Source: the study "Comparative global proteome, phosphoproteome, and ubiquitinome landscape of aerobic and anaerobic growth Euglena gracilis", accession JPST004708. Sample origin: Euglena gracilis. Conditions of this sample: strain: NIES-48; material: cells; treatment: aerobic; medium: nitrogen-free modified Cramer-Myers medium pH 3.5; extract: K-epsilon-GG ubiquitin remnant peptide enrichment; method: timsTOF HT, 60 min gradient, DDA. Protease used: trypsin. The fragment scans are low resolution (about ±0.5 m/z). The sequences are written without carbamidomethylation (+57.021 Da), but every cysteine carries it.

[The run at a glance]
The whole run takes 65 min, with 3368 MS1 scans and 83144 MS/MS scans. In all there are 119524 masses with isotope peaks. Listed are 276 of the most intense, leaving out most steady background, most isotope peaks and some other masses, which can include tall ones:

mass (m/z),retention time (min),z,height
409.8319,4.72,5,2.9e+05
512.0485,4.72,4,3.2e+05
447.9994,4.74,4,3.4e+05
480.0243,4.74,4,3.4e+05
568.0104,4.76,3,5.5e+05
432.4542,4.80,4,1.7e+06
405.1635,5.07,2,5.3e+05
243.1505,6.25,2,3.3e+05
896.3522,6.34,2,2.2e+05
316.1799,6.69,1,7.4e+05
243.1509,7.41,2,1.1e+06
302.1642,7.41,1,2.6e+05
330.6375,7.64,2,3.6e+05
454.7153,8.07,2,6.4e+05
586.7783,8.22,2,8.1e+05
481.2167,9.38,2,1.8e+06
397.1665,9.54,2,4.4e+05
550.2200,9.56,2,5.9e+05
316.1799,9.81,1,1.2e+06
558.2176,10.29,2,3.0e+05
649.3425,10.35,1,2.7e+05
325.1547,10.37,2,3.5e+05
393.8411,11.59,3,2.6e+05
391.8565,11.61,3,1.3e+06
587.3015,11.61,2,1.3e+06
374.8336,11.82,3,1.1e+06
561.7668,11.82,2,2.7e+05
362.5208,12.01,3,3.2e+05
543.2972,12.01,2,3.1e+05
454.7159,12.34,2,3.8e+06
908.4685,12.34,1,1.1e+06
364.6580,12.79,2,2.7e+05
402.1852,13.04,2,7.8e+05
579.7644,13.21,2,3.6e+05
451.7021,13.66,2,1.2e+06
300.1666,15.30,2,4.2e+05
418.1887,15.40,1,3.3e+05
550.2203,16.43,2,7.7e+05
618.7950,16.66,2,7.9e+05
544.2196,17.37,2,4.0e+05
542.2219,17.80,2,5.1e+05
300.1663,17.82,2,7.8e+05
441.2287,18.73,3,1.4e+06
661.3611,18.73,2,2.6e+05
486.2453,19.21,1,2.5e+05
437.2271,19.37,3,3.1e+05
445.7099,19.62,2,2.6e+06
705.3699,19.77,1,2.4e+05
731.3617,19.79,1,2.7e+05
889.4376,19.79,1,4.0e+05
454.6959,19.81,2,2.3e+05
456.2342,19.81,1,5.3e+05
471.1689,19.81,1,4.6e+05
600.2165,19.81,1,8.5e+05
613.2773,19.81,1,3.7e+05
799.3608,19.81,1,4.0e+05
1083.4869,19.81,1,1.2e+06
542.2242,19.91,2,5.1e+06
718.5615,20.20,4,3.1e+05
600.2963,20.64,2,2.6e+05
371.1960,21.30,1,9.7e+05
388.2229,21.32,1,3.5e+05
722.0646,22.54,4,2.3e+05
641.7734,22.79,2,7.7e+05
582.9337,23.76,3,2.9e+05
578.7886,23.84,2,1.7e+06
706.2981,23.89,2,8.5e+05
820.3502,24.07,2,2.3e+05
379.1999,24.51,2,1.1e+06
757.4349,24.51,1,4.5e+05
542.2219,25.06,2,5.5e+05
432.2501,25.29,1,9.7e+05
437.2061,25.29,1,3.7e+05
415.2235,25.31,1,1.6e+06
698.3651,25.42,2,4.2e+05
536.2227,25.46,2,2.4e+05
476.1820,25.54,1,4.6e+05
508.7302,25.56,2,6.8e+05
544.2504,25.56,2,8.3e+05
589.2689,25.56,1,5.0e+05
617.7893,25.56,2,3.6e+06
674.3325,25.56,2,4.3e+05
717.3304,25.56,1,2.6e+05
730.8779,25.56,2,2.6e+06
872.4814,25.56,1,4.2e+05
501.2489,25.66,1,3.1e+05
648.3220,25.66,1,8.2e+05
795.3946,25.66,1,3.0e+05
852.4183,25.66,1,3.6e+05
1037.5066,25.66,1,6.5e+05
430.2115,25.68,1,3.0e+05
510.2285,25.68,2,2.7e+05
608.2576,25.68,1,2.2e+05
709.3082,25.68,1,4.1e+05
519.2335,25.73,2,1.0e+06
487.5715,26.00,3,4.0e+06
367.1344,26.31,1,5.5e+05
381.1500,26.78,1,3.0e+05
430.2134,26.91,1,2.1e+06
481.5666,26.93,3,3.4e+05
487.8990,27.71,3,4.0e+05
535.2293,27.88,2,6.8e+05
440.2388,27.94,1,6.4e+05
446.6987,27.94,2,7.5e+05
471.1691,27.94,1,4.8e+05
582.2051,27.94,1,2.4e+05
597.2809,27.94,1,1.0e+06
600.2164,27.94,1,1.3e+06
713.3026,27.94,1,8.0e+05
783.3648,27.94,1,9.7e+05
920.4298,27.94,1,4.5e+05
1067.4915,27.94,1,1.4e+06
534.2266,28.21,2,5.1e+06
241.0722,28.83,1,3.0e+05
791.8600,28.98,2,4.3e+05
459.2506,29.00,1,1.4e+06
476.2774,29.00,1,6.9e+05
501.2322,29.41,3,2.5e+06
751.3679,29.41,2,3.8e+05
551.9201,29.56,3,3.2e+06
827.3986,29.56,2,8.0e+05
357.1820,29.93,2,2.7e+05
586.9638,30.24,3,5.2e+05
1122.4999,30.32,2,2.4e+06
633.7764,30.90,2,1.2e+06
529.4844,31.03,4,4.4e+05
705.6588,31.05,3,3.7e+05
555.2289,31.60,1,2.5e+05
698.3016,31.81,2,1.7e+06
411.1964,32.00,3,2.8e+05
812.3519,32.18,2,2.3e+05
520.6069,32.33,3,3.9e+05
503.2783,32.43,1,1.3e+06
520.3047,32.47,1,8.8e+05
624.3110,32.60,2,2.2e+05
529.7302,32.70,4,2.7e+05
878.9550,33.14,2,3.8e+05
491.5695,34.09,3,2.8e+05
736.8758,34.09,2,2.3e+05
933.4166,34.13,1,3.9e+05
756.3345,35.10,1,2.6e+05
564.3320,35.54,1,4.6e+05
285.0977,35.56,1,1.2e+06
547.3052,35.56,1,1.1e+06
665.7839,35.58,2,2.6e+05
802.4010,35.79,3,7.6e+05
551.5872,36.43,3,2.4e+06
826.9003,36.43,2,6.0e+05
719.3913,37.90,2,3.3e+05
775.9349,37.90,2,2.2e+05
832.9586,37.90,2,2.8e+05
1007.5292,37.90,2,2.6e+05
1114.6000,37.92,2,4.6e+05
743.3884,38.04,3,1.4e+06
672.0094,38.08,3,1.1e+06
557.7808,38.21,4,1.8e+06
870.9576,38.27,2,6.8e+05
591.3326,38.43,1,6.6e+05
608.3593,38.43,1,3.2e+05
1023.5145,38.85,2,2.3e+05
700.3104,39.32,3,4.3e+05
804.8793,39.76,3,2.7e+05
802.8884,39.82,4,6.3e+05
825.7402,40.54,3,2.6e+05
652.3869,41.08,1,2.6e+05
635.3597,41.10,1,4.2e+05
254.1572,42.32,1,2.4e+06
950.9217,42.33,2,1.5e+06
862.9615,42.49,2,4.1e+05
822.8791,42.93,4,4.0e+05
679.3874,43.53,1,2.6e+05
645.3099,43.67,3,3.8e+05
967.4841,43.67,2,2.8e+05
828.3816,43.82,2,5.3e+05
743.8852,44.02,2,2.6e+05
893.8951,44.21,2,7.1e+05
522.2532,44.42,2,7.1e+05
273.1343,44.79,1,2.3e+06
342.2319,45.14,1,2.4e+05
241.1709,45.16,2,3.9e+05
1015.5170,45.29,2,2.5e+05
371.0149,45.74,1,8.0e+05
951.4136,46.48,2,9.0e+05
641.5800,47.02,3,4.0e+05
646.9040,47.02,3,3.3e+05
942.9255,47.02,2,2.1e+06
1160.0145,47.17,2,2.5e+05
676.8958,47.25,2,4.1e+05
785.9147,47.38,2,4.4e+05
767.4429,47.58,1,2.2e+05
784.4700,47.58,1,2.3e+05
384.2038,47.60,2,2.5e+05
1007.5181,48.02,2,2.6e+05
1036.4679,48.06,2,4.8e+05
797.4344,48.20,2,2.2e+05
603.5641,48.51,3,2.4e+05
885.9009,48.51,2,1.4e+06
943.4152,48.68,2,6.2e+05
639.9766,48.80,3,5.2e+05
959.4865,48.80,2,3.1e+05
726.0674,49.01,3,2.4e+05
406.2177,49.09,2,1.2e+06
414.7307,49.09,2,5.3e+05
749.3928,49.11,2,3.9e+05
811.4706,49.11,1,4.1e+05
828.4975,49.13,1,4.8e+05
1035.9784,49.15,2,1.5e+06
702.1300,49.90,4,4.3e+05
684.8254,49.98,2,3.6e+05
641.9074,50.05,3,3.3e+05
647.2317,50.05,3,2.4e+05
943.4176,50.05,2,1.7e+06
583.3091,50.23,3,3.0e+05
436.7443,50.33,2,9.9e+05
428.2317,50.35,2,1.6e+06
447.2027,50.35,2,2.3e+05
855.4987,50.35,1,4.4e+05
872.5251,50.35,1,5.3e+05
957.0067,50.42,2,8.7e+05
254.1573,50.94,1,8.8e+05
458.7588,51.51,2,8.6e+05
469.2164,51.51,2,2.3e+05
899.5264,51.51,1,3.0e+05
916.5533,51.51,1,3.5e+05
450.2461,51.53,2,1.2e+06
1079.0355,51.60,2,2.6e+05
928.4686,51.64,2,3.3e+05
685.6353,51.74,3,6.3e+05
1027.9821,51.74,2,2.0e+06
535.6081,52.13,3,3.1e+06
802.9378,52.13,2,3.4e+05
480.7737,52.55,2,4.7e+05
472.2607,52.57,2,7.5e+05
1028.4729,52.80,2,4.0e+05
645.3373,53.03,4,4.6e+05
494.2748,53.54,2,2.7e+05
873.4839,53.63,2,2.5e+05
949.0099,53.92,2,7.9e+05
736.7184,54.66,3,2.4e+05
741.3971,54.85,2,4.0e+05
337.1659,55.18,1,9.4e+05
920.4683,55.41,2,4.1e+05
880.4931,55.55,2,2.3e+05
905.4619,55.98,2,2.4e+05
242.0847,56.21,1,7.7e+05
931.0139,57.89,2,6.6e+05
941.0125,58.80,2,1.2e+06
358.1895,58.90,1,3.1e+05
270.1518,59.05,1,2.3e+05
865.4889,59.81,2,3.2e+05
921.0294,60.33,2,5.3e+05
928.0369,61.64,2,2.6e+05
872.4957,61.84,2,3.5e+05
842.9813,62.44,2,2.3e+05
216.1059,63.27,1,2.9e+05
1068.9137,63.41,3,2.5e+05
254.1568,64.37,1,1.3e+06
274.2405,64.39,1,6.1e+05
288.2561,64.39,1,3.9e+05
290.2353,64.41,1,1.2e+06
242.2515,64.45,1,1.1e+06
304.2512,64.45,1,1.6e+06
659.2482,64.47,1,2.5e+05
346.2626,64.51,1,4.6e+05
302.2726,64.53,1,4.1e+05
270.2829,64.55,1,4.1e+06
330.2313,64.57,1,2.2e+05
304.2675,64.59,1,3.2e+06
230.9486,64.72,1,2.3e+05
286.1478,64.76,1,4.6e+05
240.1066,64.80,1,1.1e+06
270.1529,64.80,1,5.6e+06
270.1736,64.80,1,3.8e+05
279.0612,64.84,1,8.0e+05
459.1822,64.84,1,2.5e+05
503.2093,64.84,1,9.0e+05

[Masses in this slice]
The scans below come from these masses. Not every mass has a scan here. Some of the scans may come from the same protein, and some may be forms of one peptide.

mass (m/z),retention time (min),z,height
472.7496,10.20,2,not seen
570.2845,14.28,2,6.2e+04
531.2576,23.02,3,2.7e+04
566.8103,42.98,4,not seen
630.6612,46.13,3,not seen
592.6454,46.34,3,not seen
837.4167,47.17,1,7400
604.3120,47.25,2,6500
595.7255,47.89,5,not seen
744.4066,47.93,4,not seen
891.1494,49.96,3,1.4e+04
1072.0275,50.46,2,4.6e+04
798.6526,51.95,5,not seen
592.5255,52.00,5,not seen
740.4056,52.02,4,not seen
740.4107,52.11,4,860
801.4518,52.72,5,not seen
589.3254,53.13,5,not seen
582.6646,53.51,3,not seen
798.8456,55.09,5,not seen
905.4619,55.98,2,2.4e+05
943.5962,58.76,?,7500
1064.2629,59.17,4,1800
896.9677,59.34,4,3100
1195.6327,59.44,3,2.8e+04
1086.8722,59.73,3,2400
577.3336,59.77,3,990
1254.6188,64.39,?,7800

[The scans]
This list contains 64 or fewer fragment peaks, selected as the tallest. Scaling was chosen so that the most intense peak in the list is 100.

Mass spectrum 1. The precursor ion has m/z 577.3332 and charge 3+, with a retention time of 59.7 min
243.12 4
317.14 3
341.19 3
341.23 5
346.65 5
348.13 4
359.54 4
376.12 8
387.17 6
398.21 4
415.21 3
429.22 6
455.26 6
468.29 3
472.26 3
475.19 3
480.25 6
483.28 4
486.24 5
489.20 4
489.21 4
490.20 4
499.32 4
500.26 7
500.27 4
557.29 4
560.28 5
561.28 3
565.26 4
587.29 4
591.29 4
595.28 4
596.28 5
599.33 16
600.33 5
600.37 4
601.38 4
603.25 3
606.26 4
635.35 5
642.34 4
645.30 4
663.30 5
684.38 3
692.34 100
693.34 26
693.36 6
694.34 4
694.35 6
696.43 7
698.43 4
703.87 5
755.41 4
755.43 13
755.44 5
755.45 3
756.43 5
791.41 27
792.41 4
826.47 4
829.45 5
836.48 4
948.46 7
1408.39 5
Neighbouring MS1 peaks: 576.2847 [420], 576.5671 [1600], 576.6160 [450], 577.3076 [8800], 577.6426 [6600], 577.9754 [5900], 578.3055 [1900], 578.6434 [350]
Proposed peptides:
#1 LAMLAVVGALVPDYLGK	almost certain
Peak labels: 317.14 y3 | 346.65 y6^2 | 429.22 b4 | 480.25 y4 | 500.26 b5 | 595.28 y5 | 599.33 b6 | 600.33 b6+i | 692.34 y6 | 693.34 y6+i | 698.43 b7 | 755.43 b8 | 791.41 y7 | 826.47 b9

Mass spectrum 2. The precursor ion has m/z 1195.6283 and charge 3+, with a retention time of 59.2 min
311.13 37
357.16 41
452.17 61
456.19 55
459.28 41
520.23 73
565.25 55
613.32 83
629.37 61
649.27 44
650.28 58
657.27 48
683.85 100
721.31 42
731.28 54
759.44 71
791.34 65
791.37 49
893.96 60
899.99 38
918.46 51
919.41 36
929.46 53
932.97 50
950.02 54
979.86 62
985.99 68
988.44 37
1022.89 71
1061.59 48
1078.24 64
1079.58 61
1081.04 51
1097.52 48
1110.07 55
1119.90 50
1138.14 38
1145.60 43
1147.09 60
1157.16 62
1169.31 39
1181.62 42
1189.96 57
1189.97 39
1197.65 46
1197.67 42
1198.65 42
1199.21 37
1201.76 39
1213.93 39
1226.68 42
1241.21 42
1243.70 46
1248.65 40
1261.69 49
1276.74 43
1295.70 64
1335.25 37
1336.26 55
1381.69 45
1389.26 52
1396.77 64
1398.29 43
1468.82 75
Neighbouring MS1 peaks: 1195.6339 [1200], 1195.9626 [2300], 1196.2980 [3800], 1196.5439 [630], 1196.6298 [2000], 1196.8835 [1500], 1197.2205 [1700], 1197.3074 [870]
Proposed peptides:
#1 GIWYEAAQNAGIGVKEVAIFTAAYGVFEVARGVK	almost certain
Peak labels: 357.16 b3 | 459.28 y4 | 520.23 b4 | 629.37 y6 | 649.27 b5 | 791.34 b7 | 893.96 b17^2 | 899.99 y17^2 | 929.46 b18^2 | 979.86 y29^3 | 985.99 b19^2 | 1061.59 y10 | 1078.24 y20^2 | 1110.07 b21^2 | 1145.60 b22^2 | 1189.96 parent-H2O^3 | 1241.21 y24^2 | 1276.74 y25^2 | 1295.70 y12 | 1468.82 y29^2

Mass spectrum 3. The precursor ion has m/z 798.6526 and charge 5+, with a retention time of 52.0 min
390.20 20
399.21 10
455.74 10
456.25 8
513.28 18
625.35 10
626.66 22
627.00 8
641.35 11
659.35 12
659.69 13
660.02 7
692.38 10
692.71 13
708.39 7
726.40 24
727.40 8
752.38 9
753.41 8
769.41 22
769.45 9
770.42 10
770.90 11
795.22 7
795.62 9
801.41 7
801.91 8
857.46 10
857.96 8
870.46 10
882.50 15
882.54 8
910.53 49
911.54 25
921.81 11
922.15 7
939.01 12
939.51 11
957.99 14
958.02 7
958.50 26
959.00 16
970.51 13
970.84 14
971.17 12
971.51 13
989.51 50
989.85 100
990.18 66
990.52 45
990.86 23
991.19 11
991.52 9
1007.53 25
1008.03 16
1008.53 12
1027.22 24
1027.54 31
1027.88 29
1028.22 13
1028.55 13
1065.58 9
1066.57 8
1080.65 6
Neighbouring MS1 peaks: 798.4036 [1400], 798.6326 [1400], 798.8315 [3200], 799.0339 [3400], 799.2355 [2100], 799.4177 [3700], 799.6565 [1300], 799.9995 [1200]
Proposed peptides:
#1 NGRLALTALLGFEVQRHVVGGSPLANLADHLQQPLQR	almost certain
Peak labels: 399.21 y3-NH3 or b8^2 | 455.74 b9^2 | 513.28 y4 | 625.35 b6 | 641.35 y5 | 660.02 y11^2 | 708.39 b7-H2O | 726.40 b7 | 727.40 b7+i | 752.38 y6-NH3 or y13^2 | 769.41 y6 | 795.22 parent-H2O^5 | 857.46 y15^2 | 870.46 b16^2 | 882.50 y7 | 910.53 b9 | 911.54 b9+i | 939.01 b17^2 | 958.50 y18^2 | 989.85 y27^3 | 1007.53 y19^2 | 1027.54 y28^3 | 1080.65 b11

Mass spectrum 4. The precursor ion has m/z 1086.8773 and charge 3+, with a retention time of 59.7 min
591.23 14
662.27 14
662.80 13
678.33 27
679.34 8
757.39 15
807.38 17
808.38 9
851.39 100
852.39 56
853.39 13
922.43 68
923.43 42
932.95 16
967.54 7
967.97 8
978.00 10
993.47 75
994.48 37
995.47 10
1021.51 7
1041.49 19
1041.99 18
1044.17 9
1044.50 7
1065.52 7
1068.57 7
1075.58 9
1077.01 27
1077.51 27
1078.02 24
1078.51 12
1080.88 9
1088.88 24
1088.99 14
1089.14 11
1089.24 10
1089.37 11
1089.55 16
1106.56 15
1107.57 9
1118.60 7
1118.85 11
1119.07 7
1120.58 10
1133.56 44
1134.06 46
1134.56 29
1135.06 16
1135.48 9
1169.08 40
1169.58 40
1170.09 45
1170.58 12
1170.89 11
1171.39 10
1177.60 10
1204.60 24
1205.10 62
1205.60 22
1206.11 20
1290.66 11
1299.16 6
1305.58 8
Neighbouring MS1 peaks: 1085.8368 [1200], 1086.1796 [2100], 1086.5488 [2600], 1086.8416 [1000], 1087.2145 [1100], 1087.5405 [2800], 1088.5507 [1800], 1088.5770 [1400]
Proposed peptides:
#1 GAWFEAGDSVDGLKLGFIAM[+15.9949]AIAAPTEYWR	highly likely
Peak labels: 591.23 b5 | 662.27 b6 | 851.39 y6 | 852.39 y6+i | 922.43 y7 | 923.43 y7+i | 967.97 b19^2 | 978.00 y17^2 | 993.47 y8 | 994.48 y8+i | 1041.49 b20^2 | 1044.50 y28^3 | 1077.01 b21^2 | 1089.55 y9-NH3 | 1106.56 y9 | 1107.57 y9+i | 1134.06 b22^2 | 1169.08 b23^2 | 1170.09 y21^2 | 1177.60 y10 | 1205.10 b24^2 | 1299.16 y24^2 | 1305.58 b13

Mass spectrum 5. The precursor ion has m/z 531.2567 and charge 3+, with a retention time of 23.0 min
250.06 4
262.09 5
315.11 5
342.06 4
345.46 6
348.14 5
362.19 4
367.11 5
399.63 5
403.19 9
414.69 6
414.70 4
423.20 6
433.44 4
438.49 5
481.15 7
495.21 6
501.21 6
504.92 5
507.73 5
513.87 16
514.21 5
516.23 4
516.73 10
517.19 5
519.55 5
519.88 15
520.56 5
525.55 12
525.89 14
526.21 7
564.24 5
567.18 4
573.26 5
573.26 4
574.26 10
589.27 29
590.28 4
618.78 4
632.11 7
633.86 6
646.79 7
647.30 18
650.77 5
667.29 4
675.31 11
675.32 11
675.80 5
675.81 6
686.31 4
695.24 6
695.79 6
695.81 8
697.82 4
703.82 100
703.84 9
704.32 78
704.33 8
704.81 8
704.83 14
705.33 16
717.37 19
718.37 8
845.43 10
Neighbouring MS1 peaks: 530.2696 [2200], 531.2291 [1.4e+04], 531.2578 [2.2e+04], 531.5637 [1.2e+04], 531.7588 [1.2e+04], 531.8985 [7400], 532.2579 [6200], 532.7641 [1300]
Proposed peptides:
#1 GQGGFNWQKGELDR	almost certain
Peak labels: 403.19 y3 | 516.73 y8^2 | 525.55 parent-H2O^3 | 589.27 y5 | 590.28 y5+i | 647.30 y10^2 | 675.32 y11^2 | 703.82 y12^2 | 717.37 y6 | 718.37 y6+i | 845.43 y7

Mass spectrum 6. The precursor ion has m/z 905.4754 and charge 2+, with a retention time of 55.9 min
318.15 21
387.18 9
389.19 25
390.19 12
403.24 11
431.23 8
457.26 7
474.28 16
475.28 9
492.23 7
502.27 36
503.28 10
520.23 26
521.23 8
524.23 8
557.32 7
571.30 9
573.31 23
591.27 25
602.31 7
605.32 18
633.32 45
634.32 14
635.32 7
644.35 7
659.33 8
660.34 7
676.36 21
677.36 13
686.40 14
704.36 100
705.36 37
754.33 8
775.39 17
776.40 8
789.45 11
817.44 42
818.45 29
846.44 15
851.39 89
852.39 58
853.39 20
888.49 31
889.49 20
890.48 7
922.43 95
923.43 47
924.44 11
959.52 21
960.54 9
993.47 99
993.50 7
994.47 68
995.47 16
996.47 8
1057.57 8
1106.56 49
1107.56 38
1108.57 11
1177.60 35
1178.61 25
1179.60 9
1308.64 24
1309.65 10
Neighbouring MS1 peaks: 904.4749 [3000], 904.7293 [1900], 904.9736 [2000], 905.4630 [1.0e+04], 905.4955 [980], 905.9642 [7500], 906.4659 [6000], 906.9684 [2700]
Compared with scan 4, the neutral mass is about 1448.67 Da lighter. Shared peaks include that scan's y6, y7, y8, y9 and y10.
Proposed peptides:
#1 LGFIAMAIAAPTEYWR	almost certain
Peak labels: 318.15 b3 | 403.24 a4 | 431.23 b4 | 474.28 a5 | 502.27 b5 | 503.28 b5+i | 524.23 y3 | 605.32 a6 | 633.32 b6 | 634.32 b6+i | 676.36 a7 | 686.40 b7-H2O | 704.36 b7 | 705.36 b7+i | 754.33 y5 | 789.45 a8 | 817.44 b8 | 851.39 y6 | 852.39 y6+i | 888.49 b9 | 889.49 b9+i | 922.43 y7 | 923.43 y7+i | 959.52 b10 | 960.54 b10+i | 993.47 y8 | 1106.56 y9 | 1107.56 y9+i | 1177.60 y10 | 1178.61 y10+i | 1308.64 y11 | 1309.65 y11+i

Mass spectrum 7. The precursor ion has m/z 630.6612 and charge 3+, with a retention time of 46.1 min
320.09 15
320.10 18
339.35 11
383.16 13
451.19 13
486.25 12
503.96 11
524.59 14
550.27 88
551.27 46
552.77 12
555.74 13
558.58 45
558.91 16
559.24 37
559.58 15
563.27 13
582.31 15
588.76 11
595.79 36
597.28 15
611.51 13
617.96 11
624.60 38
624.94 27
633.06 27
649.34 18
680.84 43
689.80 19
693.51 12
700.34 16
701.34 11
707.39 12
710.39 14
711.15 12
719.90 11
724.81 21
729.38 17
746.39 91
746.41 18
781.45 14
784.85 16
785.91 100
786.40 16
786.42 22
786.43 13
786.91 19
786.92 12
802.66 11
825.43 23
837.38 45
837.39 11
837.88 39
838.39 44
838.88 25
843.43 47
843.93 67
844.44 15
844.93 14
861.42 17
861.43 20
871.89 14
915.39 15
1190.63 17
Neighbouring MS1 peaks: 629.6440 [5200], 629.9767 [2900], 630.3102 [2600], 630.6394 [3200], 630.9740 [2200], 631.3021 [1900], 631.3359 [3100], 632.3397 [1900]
Proposed peptides:
#1 GFDPLGLSK[+114.0429]DPVVFER	almost certain
Peak labels: 320.10 b3 | 451.19 y3 | 524.59 y13^3 | 550.27 y4 | 552.77 y8^2 | 559.24 a6 | 595.79 y9^2 | 624.60 parent-H2O^3 | 649.34 y5 | 680.84 y11^2 | 700.34 b7 | 729.38 y6-NH3 | 746.39 y6 | 784.85 b14-H2O^2 | 785.91 y13^2 | 843.93 y14^2 | 861.43 y7 | 1190.63 y9

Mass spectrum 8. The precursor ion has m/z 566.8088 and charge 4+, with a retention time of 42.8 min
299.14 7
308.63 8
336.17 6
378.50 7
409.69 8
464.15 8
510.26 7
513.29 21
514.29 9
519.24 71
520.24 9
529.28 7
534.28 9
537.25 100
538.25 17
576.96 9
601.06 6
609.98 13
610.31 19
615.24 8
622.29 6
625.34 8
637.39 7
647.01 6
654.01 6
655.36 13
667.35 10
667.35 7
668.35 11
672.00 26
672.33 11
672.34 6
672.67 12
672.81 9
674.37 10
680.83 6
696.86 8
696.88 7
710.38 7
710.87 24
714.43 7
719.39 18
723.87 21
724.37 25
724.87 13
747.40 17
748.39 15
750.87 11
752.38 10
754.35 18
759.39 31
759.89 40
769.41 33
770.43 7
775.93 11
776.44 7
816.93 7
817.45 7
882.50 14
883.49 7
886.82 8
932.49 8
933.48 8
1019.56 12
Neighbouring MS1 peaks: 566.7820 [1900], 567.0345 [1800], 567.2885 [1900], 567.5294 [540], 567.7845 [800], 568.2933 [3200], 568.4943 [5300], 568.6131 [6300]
Proposed peptides:
#1 HVVGGSPLANLAEHLQQPLQR	almost certain
Peak labels: 336.17 b3 | 409.69 b9^2 | 510.26 y8^2 | 513.29 y4 | 514.29 y4+i | 519.24 b6-H2O | 520.24 b6-H2O+i | 537.25 b6 | 538.25 b6+i | 576.96 y15^3 | 610.31 y10^2 | 667.35 y11^2 | 719.39 a8 | 724.37 y12^2 | 747.40 b8 | 752.38 y6-NH3 | 759.89 y13^2 | 769.41 y6 | 770.43 y6+i | 882.50 y7 | 883.49 y7+i | 932.49 b10 | 1019.56 y8

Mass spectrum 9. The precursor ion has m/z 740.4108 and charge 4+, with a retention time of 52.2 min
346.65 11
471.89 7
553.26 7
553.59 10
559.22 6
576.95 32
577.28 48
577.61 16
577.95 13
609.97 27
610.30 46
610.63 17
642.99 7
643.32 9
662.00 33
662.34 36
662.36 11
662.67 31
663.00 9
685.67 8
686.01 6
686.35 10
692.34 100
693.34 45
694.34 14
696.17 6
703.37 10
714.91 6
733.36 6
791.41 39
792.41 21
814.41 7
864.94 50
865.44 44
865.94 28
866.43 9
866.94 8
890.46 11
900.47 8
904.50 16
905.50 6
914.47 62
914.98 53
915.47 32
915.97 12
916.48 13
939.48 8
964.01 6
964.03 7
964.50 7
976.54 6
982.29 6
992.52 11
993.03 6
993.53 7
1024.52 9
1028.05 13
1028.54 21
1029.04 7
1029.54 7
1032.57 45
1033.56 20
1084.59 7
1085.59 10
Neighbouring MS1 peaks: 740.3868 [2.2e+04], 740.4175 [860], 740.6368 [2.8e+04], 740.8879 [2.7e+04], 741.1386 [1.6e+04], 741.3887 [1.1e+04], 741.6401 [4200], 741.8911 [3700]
Relative to scan 1, the neutral mass is about 1228.64 Da heavier. Recurring here: that scan's y6, y6^2 and y7.
Proposed peptides:
#1 MRIAEVYHGRLAM[+15.9949]LAVVGALVPDYLGK	more likely than not
#2 M[+15.9949]RIAEVYHGRLAMLAVVGALVPDYLGK	less likely
These differ only in where the modification sits.
Peak labels, taking the likeliest candidate: 346.65 y6^2 | 553.59 b14^3 | 577.28 b15^3 or y5-H2O | 610.30 b16^3 | 662.34 b18^3 | 692.34 y6 | 693.34 y6+i | 791.41 y7 | 792.41 y7+i | 864.94 b15^2 | 904.50 y8 | 905.50 y8+i | 914.47 b16^2 | 964.03 b17^2 | 992.52 b18^2 | 1028.54 b19^2 | 1032.57 y10 | 1033.56 y10+i | 1084.59 b20^2

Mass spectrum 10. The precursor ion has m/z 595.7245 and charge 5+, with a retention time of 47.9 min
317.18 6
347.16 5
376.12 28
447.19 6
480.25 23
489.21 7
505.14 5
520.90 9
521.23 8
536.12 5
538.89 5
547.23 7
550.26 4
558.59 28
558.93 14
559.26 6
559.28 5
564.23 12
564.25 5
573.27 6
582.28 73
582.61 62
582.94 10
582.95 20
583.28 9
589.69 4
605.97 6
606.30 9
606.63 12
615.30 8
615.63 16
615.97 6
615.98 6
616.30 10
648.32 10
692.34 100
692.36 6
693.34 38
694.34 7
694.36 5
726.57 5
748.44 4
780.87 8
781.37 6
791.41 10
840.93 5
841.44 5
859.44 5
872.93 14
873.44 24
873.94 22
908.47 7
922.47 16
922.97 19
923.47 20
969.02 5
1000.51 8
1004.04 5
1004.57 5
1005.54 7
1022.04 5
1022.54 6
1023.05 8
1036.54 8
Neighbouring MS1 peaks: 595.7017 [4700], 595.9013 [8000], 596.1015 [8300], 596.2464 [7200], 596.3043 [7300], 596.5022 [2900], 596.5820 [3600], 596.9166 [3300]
Compared with scan 1, the neutral mass is about 1244.61 Da heavier. Recurring here: that scan's y3, y4, y6 and y7.
Proposed peptides:
#1 M[+15.9949]RIAEVYHGRLAM[+15.9949]LAVVGALVPDYLGK	almost certain
Peak labels: 317.18 y3 | 480.25 y4 | 521.23 b13^3 | 558.93 b14^3 | 582.28 b15^3 | 615.63 b10^2 or b16^3 | 692.34 y6 | 791.41 y7 | 872.93 b15^2 | 873.94 y17^2 | 922.97 b16^2 | 1000.51 b18^2

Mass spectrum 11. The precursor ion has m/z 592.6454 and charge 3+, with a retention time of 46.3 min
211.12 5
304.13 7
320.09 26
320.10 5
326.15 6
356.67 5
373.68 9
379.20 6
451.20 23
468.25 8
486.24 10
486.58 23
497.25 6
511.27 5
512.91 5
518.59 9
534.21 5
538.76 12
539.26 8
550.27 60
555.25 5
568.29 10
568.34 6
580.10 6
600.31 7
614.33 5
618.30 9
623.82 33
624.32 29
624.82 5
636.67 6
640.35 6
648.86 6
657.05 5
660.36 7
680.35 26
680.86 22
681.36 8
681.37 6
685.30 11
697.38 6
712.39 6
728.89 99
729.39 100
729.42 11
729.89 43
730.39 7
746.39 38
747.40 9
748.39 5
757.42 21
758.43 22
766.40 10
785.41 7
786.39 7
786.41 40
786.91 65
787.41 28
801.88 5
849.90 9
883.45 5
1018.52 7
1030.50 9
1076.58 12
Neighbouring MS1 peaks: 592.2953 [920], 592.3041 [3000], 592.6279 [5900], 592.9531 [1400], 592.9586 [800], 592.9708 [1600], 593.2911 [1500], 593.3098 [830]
Against scan 7, the neutral mass is about 114.05 Da lighter. Recurring here: scan 7's b3, y3, y4 and y6. Shifted by that mass, divided by the ion's charge: scan 7's y9 to 1076.58, y9^2 to 538.76, y11^2 to 623.82, y13^2 to 728.89, y14^2 to 786.91.
Proposed peptides:
#1 GFDPLGLSKDPVVFER	almost certain
Peak labels: 304.13 y2 | 320.09 b3 | 373.68 y6^2 | 451.20 y3 | 486.24 y8-H2O^2 or y13^3 | 538.76 y9^2 | 550.27 y4 | 555.25 b11-H2O^2 | 623.82 y11^2 | 680.35 y12^2 | 728.89 y13^2 | 746.39 y6 | 747.40 y6+i | 786.91 y14^2 | 1030.50 b10 | 1076.58 y9

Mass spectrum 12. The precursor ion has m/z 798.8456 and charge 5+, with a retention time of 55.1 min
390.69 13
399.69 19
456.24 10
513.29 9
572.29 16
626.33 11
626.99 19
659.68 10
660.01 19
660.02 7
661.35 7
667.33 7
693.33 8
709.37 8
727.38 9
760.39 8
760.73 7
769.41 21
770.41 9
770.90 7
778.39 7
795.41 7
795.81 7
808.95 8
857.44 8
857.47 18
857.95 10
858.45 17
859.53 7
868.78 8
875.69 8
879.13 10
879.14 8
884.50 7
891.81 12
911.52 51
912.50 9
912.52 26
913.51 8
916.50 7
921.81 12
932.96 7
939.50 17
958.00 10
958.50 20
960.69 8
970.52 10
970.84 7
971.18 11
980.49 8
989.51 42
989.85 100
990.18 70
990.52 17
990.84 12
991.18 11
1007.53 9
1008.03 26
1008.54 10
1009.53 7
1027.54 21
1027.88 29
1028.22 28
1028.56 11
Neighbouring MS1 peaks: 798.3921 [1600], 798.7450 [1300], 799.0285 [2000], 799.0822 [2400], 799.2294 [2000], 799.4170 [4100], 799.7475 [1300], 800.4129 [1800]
Against scan 3, the neutral mass is about 0.97 Da heavier. Recurring here: that scan's b9^2, b17^2, y6, y15^2, y18^2, y27^3 and y28^3.
Proposed peptides:
#1 N[+0.9840]GRLALTALLGFEVQRHVVGGSPLANLADHLQQPLQR	highly likely
Peak labels: 399.69 b8^2 | 456.24 b9^2 | 513.29 y4 or b5 | 626.33 b6 | 660.01 y11^2 or b18^3 | 709.37 b7-H2O | 727.38 b7 | 769.41 y6 | 770.41 y6+i | 795.41 parent-H2O^5 | 808.95 y14^2 | 857.47 y15^2 | 911.52 b9 | 912.50 b9+i | 921.81 y25^3 | 939.50 b17^2 | 958.50 y18^2 | 989.85 y27^3 | 1008.03 y19^2 | 1027.54 y28^3

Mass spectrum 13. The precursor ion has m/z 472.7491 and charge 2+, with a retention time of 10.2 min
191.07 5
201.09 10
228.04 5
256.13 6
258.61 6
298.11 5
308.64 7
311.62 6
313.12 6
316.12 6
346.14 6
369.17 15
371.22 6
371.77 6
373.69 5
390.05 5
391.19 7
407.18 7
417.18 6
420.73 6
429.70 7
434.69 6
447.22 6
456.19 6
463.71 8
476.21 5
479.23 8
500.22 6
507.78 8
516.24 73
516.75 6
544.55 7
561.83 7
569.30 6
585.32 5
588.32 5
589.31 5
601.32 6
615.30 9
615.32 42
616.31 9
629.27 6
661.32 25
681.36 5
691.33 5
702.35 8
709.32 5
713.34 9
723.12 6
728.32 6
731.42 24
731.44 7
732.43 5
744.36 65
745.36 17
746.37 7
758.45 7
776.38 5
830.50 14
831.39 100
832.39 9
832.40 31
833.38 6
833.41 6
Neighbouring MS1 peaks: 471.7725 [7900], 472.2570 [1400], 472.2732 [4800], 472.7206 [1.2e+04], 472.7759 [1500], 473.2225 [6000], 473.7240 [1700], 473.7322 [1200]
Proposed peptides:
#1 ISEVFHGR	almost certain
Peak labels: 201.09 b2 | 369.17 y3 | 463.71 parent-H2O^2 | 516.24 y4 | 615.32 y5 | 616.31 y5+i | 713.34 b6 | 744.36 y6 | 745.36 y6+i | 831.39 y7 | 832.39 y7+i

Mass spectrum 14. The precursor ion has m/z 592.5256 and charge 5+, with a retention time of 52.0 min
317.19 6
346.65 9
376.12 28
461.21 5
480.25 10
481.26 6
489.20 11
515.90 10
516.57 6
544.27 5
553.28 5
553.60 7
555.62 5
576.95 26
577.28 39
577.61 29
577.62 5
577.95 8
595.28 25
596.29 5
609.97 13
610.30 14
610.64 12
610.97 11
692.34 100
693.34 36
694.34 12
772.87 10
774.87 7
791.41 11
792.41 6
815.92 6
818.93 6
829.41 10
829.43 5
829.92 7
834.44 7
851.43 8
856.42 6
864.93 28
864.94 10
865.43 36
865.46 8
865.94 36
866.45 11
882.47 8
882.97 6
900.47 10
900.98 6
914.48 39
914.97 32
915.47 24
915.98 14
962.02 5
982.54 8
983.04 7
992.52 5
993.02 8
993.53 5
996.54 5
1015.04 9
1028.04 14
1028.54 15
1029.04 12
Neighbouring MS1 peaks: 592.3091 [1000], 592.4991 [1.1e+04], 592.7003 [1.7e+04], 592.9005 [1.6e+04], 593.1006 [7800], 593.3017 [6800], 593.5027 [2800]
Compared with scan 10, the neutral mass is about 15.99 Da lighter. Shared peaks include scan 10's y3, y4, y6 and y7. Shifted by that mass, divided by the ion's charge: scan 10's b13^3 to 515.90, b15^2 to 865.43, b16^2 to 914.48.
Proposed peptides:
#1 MRIAEVYHGRLAM[+15.9949]LAVVGALVPDYLGK	about even
#2 M[+15.9949]RIAEVYHGRLAMLAVVGALVPDYLGK	about even
These differ only in where the modification sits.
Peak labels, taking the likeliest candidate: 317.19 y3 | 346.65 y6^2 | 480.25 y4 | 515.90 b13^3 | 577.28 b15^3 or y5-H2O | 595.28 y5 | 596.29 y5+i | 610.30 b16^3 | 692.34 y6 | 693.34 y6+i | 791.41 y7 | 792.41 y7+i | 829.41 b14^2 | 865.43 b15^2 | 914.48 b16^2 | 982.54 b8-H2O | 993.02 b18^2 | 1028.54 b19^2

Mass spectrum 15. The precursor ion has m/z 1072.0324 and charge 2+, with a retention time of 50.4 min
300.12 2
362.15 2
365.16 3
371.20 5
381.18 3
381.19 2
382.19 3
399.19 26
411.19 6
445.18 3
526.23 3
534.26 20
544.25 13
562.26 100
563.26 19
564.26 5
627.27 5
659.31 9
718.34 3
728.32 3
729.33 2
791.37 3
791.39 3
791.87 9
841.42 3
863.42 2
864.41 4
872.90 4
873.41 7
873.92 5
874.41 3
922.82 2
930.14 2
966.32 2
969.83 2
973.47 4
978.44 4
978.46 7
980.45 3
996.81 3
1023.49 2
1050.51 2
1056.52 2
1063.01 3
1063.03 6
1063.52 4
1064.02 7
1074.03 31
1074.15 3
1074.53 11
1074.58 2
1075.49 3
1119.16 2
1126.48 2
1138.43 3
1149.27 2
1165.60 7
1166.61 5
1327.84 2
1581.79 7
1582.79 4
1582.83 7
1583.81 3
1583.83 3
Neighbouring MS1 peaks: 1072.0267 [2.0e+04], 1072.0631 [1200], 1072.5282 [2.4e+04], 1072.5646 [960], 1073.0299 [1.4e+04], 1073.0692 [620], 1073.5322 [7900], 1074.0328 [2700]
Proposed peptides:
#1 PTTVYPGFDPLNLTTDYTK	almost certain
Peak labels: 300.12 b3 | 371.20 a4 | 381.18 b4-H2O | 399.19 b4 | 411.19 y3 | 526.23 y4 | 534.26 a5 | 544.25 b5-H2O | 562.26 b5 | 563.26 b5+i | 627.27 y5 | 659.31 b6 | 728.32 y6 | 791.87 y14^2 | 841.42 y7 | 863.42 b8 | 872.90 y15^2 | 978.46 b9 | 1023.49 y18^2 | 1050.51 y9-H2O | 1063.03 parent-H2O^2 | 1075.49 b10 | 1165.60 y10 | 1166.61 y10+i | 1581.79 y14 | 1582.79 y14+i

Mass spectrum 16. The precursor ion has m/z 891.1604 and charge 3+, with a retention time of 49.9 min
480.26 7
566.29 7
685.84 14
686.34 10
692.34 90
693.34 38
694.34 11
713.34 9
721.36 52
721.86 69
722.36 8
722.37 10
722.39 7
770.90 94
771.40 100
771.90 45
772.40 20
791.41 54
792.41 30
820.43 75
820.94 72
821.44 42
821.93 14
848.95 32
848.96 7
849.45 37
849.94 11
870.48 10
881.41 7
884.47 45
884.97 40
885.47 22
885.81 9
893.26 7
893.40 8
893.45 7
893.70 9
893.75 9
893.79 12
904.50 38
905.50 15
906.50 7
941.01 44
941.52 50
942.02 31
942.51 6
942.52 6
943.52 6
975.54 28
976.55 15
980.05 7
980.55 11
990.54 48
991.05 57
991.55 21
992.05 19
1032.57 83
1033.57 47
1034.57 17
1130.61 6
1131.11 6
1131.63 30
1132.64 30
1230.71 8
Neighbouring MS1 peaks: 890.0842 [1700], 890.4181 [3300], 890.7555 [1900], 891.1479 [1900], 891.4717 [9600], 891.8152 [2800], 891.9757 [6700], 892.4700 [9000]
Compared with scan 10, the neutral mass is about 303.13 Da lighter. Shared peaks include that scan's y4, y6 and y7. Shifted by that mass, divided by the ion's charge: that scan's b15^2 to 721.86 (b13^2 here), b16^2 to 771.40 (b14^2 here), b18^2 to 849.45 (b16^2 here).
Proposed peptides:
#1 IAEVYHGRLAM[+15.9949]LAVVGALVPDYLGK	highly likely
Peak labels: 480.26 y4 | 685.84 b12^2 | 692.34 y6 | 693.34 y6+i | 713.34 b6 | 721.86 b13^2 | 771.40 b14^2 | 791.41 y7 | 792.41 y7+i | 820.43 b15^2 | 849.45 b16^2 | 884.47 b17^2 | 904.50 y8 | 905.50 y8+i | 941.52 b18^2 | 975.54 y9 | 976.55 y9+i | 980.55 y19^2 | 991.05 b19^2 | 1032.57 y10 | 1033.57 y10+i | 1130.61 y21^2 | 1131.63 y11 | 1230.71 y12

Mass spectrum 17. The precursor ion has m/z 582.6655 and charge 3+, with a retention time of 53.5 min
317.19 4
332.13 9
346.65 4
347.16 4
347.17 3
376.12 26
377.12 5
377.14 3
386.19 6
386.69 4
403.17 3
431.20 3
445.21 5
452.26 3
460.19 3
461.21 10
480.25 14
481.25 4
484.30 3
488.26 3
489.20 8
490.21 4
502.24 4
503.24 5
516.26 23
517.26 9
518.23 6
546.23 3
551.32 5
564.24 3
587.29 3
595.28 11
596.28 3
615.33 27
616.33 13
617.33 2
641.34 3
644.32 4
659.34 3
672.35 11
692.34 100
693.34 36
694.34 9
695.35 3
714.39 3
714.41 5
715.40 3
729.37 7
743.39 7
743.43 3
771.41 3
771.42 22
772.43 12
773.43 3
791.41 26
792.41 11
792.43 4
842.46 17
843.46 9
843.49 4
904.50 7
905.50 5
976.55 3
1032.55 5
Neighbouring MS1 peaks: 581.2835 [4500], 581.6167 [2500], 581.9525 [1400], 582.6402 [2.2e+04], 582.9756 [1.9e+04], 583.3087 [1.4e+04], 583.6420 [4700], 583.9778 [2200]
Relative to scan 1, this peptide measures about 16.00 Da heavier. The peaks in common include scan 1's y3, y4, y5, y6 and y7. Moved by the same mass: that scan's b4 to 445.21, b5 to 516.26, b6 to 615.33, b7 to 714.41, b8 to 771.42.
Proposed peptides:
#1 LAM[+15.9949]LAVVGALVPDYLGK	almost certain
Peak labels: 317.19 y3 | 332.13 b3 | 386.19 b8^2 | 445.21 b4 | 480.25 y4 | 481.25 y4+i | 516.26 b5 | 517.26 b5+i | 595.28 y5 | 596.28 y5+i | 615.33 b6 | 616.33 b6+i | 692.34 y6 | 693.34 y6+i | 714.41 b7 | 771.42 b8 | 772.43 b8+i | 791.41 y7 | 792.41 y7+i | 842.46 b9 | 843.46 b9+i | 904.50 y8 | 905.50 y8+i | 1032.55 y10

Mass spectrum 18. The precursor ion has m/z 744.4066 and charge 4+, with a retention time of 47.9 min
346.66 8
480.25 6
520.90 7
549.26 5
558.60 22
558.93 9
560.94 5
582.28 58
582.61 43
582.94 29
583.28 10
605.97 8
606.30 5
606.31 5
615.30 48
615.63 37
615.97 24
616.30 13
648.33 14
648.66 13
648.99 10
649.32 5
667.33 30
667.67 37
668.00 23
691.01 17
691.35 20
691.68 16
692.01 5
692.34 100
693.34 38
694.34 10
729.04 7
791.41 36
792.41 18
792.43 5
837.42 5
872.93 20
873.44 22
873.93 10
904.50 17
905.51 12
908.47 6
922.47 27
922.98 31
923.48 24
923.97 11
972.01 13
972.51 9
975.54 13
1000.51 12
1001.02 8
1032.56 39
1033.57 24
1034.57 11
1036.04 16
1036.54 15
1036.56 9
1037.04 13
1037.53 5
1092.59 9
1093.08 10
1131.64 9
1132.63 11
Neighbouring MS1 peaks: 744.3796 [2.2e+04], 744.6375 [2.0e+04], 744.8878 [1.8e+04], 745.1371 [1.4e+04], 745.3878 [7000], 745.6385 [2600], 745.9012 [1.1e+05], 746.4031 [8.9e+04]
Same neutral mass as scan 10, at another charge and at about the same time. The peaks in common include that scan's b14^3, b15^2, b15^3, b16^2, b18^2, y4, y6 and y7.
Proposed peptides:
#1 M[+15.9949]RIAEVYHGRLAM[+15.9949]LAVVGALVPDYLGK	highly likely
Peak labels: 346.66 y6^2 | 480.25 y4 | 558.93 b14^3 | 582.28 b15^3 | 615.30 b10^2 or b16^3 | 667.67 b18^3 | 691.35 b19^3 | 692.34 y6 | 693.34 y6+i | 791.41 y7 | 792.41 y7+i | 837.42 b14^2 | 872.93 b15^2 | 904.50 y8 | 905.51 y8+i | 922.98 b16^2 | 972.01 b17^2 | 975.54 y9 | 1000.51 b18^2 | 1032.56 y10 | 1033.57 y10+i | 1036.04 b19^2 | 1093.08 b20^2 | 1131.64 y11

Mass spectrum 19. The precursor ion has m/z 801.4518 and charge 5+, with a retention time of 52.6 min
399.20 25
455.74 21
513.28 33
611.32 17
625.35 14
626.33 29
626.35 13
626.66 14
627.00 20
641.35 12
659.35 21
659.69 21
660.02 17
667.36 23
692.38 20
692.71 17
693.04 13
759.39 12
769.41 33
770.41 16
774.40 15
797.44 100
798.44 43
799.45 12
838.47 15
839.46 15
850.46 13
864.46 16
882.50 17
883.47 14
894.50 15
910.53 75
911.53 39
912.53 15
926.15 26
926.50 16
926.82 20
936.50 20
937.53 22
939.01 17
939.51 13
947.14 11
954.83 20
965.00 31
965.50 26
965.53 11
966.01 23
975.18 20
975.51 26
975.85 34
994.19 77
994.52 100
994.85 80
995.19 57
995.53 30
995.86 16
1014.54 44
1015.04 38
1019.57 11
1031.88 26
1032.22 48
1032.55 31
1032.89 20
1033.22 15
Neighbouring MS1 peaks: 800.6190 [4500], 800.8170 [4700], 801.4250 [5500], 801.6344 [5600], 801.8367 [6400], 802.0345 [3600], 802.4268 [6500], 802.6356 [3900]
Against scan 8, this peptide measures about 1739.02 Da heavier. Shared peaks include scan 8's y4, y6, y7 and y8.
Proposed peptides:
#1 NGRLALTALLGFEVQRHVVGGSPLANLAEHLQQPLQR	almost certain
Peak labels: 399.20 b8^2 or y3-NH3 | 455.74 b9^2 | 513.28 y4 | 625.35 b6 | 641.35 y5 | 769.41 y6 | 770.41 y6+i | 797.44 b8 | 798.44 b8+i | 864.46 y7-H2O or y15^2 | 882.50 y7 | 910.53 b9 | 911.53 b9+i | 939.01 b17^2 | 965.00 y18^2 | 994.52 y27^3 | 1014.54 y19^2 | 1019.57 y8 | 1032.22 y28^3

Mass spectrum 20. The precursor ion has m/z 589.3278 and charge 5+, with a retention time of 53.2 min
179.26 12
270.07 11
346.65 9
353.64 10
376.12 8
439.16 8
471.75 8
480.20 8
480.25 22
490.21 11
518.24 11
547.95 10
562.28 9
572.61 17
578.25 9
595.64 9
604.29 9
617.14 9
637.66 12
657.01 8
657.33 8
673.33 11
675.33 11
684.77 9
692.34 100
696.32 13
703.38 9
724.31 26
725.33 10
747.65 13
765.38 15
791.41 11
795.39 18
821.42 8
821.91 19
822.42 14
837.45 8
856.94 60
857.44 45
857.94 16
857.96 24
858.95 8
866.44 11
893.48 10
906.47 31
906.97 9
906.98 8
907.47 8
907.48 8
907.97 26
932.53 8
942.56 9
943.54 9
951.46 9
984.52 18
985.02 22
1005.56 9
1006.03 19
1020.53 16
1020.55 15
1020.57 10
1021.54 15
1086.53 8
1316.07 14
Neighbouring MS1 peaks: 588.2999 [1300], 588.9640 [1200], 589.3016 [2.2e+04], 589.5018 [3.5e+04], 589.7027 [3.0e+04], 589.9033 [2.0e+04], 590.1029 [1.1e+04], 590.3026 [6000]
Against scan 10, this peptide measures about 31.98 Da lighter. Recurring here: that scan's y4, y6 and y7. Moved by the same mass, divided by the ion's charge: scan 10's b15^2 to 856.94.
Proposed peptides:
#1 MRIAEVYHGRLAMLAVVGALVPDYLGK	almost certain
Peak labels: 270.07 b2-H2O | 346.65 y6^2 | 480.25 y4 | 578.25 y5-NH3 | 657.01 b18^3 | 675.33 y6-NH3 | 692.34 y6 | 791.41 y7 | 821.42 b14^2 | 856.94 b15^2 | 906.47 b16^2 | 943.54 y18^2 | 985.02 b18^2 | 1020.53 b19^2

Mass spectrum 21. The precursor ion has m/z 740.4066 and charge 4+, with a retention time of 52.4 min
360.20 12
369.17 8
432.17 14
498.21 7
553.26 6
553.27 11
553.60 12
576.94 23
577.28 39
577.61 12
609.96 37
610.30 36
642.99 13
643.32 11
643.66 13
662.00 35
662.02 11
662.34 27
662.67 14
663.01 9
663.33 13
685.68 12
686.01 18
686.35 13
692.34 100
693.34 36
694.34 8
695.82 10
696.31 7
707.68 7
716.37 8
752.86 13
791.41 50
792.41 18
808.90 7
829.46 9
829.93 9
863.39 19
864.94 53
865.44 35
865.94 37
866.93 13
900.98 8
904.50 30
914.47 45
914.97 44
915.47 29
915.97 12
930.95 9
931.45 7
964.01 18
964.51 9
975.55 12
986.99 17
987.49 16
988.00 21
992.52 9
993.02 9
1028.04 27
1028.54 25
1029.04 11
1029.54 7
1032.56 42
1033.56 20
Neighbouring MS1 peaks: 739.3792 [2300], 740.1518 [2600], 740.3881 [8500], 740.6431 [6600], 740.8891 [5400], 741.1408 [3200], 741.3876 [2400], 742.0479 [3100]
Against scan 10, this peptide measures about 15.99 Da lighter. Shared peaks include scan 10's y6 and y7. Moved by the same mass, divided by the ion's charge: scan 10's b14^3 to 553.26, b15^2 to 864.94, b18^2 to 992.52.
Proposed peptides:
#1 MRIAEVYHGRLAM[+15.9949]LAVVGALVPDYLGK	more likely than not
#2 M[+15.9949]RIAEVYHGRLAMLAVVGALVPDYLGK	less likely
These differ only in where the modification sits.
Peak labels, taking the likeliest candidate: 432.17 b7^2 | 553.26 b14^3 | 577.28 b15^3 or y5-H2O | 609.96 b16^3 | 662.00 b18^3 | 692.34 y6 | 693.34 y6+i | 791.41 y7 | 792.41 y7+i | 829.46 b14^2 | 863.39 b7 | 864.94 b15^2 | 904.50 y8 | 914.47 b16^2 | 964.01 b17^2 | 975.55 y9 | 992.52 b18^2 | 1028.04 b19^2 | 1032.56 y10 | 1033.56 y10+i

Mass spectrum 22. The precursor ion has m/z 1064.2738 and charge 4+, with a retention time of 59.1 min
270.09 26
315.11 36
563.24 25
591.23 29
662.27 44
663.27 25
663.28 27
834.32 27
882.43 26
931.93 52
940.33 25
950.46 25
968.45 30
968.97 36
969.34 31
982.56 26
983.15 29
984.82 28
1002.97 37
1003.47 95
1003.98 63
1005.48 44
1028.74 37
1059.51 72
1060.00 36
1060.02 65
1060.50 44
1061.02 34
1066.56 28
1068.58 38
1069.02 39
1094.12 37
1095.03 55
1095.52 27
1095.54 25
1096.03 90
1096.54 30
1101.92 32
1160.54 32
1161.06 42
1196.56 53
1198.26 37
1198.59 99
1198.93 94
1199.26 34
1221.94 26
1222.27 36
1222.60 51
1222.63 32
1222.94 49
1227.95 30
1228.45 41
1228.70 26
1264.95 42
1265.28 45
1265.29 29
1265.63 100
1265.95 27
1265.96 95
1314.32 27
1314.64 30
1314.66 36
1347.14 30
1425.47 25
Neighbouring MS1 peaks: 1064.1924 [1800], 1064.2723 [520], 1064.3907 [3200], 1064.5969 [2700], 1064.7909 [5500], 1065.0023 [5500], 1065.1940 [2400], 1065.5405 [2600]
Compared with scan 4, this peptide measures about 995.46 Da heavier. Recurring here: scan 4's b5, b6 and b19^2.
Proposed peptides:
#1 GAWFEAGDSVDGLKLGFIAMAIAAPTEYWRGHGGFNWQK	highly likely
Peak labels: 315.11 b3 | 563.24 a5 | 591.23 b5 | 662.27 b6 | 834.32 b8 | 968.45 b19^2 | 1069.02 b21^2 | 1095.03 y19^2 | 1160.54 y20^2 | 1196.56 b24^2 or y21^2 | 1198.59 y33^3 | 1222.27 y34^3 | 1265.28 y35^3 or b36^3 | 1314.32 y36^3

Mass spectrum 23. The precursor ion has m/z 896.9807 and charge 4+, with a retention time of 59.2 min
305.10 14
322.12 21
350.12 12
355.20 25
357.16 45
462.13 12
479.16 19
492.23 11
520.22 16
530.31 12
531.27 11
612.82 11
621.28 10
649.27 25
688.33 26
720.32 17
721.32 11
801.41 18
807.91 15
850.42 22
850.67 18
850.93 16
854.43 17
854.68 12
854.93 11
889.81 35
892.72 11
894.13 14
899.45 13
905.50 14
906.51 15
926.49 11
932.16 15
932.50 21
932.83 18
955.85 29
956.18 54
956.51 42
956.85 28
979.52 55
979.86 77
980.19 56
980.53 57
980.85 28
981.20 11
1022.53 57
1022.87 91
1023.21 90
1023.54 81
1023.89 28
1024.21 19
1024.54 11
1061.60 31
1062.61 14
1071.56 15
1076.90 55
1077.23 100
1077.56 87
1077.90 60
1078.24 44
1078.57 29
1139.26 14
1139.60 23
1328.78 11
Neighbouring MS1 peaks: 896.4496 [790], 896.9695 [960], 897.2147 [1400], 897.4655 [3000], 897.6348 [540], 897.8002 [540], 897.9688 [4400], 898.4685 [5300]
Same neutral mass as scan 2, at another charge and at about the same time. Shared peaks include scan 2's b3, b4, b5, b17^2, y10, y20^2 and y29^3.
Proposed peptides:
#1 GIWYEAAQNAGIGVKEVAIFTAAYGVFEVARGVK	highly likely
Peak labels: 357.16 b3 | 492.23 a4 | 520.22 b4 | 530.31 y5 | 612.82 y11^2 | 621.28 a5 | 649.27 b5 | 720.32 b6 | 807.91 y15^2 | 889.81 y26^3 | 892.72 parent-H2O^4 | 894.13 b17^2 | 905.50 y8 | 932.50 y27^3 | 956.18 y28^3 | 979.86 y29^3 | 1022.87 y30^3 | 1061.60 y10 | 1062.61 y10+i | 1077.23 y31^3 | 1077.90 y20^2 | 1139.26 y32^3

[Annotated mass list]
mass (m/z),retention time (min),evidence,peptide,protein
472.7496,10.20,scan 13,ISEVFHGR,Chloroplast light-harvesting complex I protein Lhca1 (A4QPI5)
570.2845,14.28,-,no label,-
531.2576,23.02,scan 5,GQGGFNWQKGELDR,a variant or close relative of Chloroplast light-harvesting complex I protein Lhca1 (A4QPI5)
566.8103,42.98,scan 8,HVVGGSPLANLAEHLQQPLQR,a variant or close relative of Chloroplast light-harvesting complex I protein Lhca1 (A4QPI5)
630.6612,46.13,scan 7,GFDPLGLSK[+114.0429]DPVVFER,Chloroplast light-harvesting complex I protein Lhca1 (A4QPI5)
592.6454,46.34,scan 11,GFDPLGLSKDPVVFER,Chloroplast light-harvesting complex I protein Lhca1 (A4QPI5)
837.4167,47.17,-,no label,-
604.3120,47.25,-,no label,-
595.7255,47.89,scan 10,M[+15.9949]RIAEVYHGRLAM[+15.9949]LAVVGALVPDYLGK,a variant or close relative of Chloroplast light-harvesting complex I protein Lhca1 (A4QPI5)
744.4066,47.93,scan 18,M[+15.9949]RIAEVYHGRLAM[+15.9949]LAVVGALVPDYLGK,a variant or close relative of Chloroplast light-harvesting complex I protein Lhca1 (A4QPI5)
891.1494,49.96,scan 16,IAEVYHGRLAM[+15.9949]LAVVGALVPDYLGK,a variant or close relative of Chloroplast light-harvesting complex I protein Lhca1 (A4QPI5)
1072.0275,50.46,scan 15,PTTVYPGFDPLNLTTDYTK,a variant or close relative of Chloroplast light-harvesting complex I protein Lhca1 (A4QPI5)
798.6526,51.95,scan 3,NGRLALTALLGFEVQRHVVGGSPLANLADHLQQPLQR,a variant or close relative of Chloroplast light-harvesting complex I protein Lhca1 (A4QPI5)
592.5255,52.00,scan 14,MRIAEVYHGRLAM[+15.9949]LAVVGALVPDYLGK (site uncertain),a variant or close relative of Chloroplast light-harvesting complex I protein Lhca1 (A4QPI5)
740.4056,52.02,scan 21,MRIAEVYHGRLAM[+15.9949]LAVVGALVPDYLGK (site uncertain),a variant or close relative of Chloroplast light-harvesting complex I protein Lhca1 (A4QPI5)
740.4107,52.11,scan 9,MRIAEVYHGRLAM[+15.9949]LAVVGALVPDYLGK (site uncertain),a variant or close relative of Chloroplast light-harvesting complex I protein Lhca1 (A4QPI5)
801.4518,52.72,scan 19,NGRLALTALLGFEVQRHVVGGSPLANLAEHLQQPLQR,a variant or close relative of Chloroplast light-harvesting complex I protein Lhca1 (A4QPI5)
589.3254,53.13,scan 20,MRIAEVYHGRLAMLAVVGALVPDYLGK,a variant or close relative of Chloroplast light-harvesting complex I protein Lhca1 (A4QPI5)
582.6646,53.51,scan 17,LAM[+15.9949]LAVVGALVPDYLGK,a variant or close relative of Chloroplast light-harvesting complex I protein Lhca1 (A4QPI5)
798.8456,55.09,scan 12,N[+0.9840]GRLALTALLGFEVQRHVVGGSPLANLADHLQQPLQR,a variant or close relative of Chloroplast light-harvesting complex I protein Lhca1 (A4QPI5)
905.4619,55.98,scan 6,LGFIAMAIAAPTEYWR,a variant or close relative of Chloroplast light-harvesting complex I protein Lhca1 (A4QPI5)
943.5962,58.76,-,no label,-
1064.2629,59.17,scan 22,GAWFEAGDSVDGLKLGFIAMAIAAPTEYWRGHGGFNWQK,a variant or close relative of Chloroplast light-harvesting complex I protein Lhca1 (A4QPI5)
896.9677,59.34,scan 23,GIWYEAAQNAGIGVKEVAIFTAAYGVFEVARGVK,a variant or close relative of Chloroplast light-harvesting complex I protein Lhca1 (A4QPI5)
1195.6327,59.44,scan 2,GIWYEAAQNAGIGVKEVAIFTAAYGVFEVARGVK,a variant or close relative of Chloroplast light-harvesting complex I protein Lhca1 (A4QPI5)
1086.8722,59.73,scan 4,GAWFEAGDSVDGLKLGFIAM[+15.9949]AIAAPTEYWR,a variant or close relative of Chloroplast light-harvesting complex I protein Lhca1 (A4QPI5)
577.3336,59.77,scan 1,LAMLAVVGALVPDYLGK,a variant or close relative of Chloroplast light-harvesting complex I protein Lhca1 (A4QPI5)
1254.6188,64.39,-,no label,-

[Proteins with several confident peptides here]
- Scans 1, 2, 3, 4, 5, 6, 7, 8, 9, 10, 11, 12, 13, 14, 15, 16, 17, 18, 19, 20, 21, 22 and 23: 14 peptides of Chloroplast light-harvesting complex I protein Lhca1 (A4QPI5, Euglena gracilis) or of its close relatives.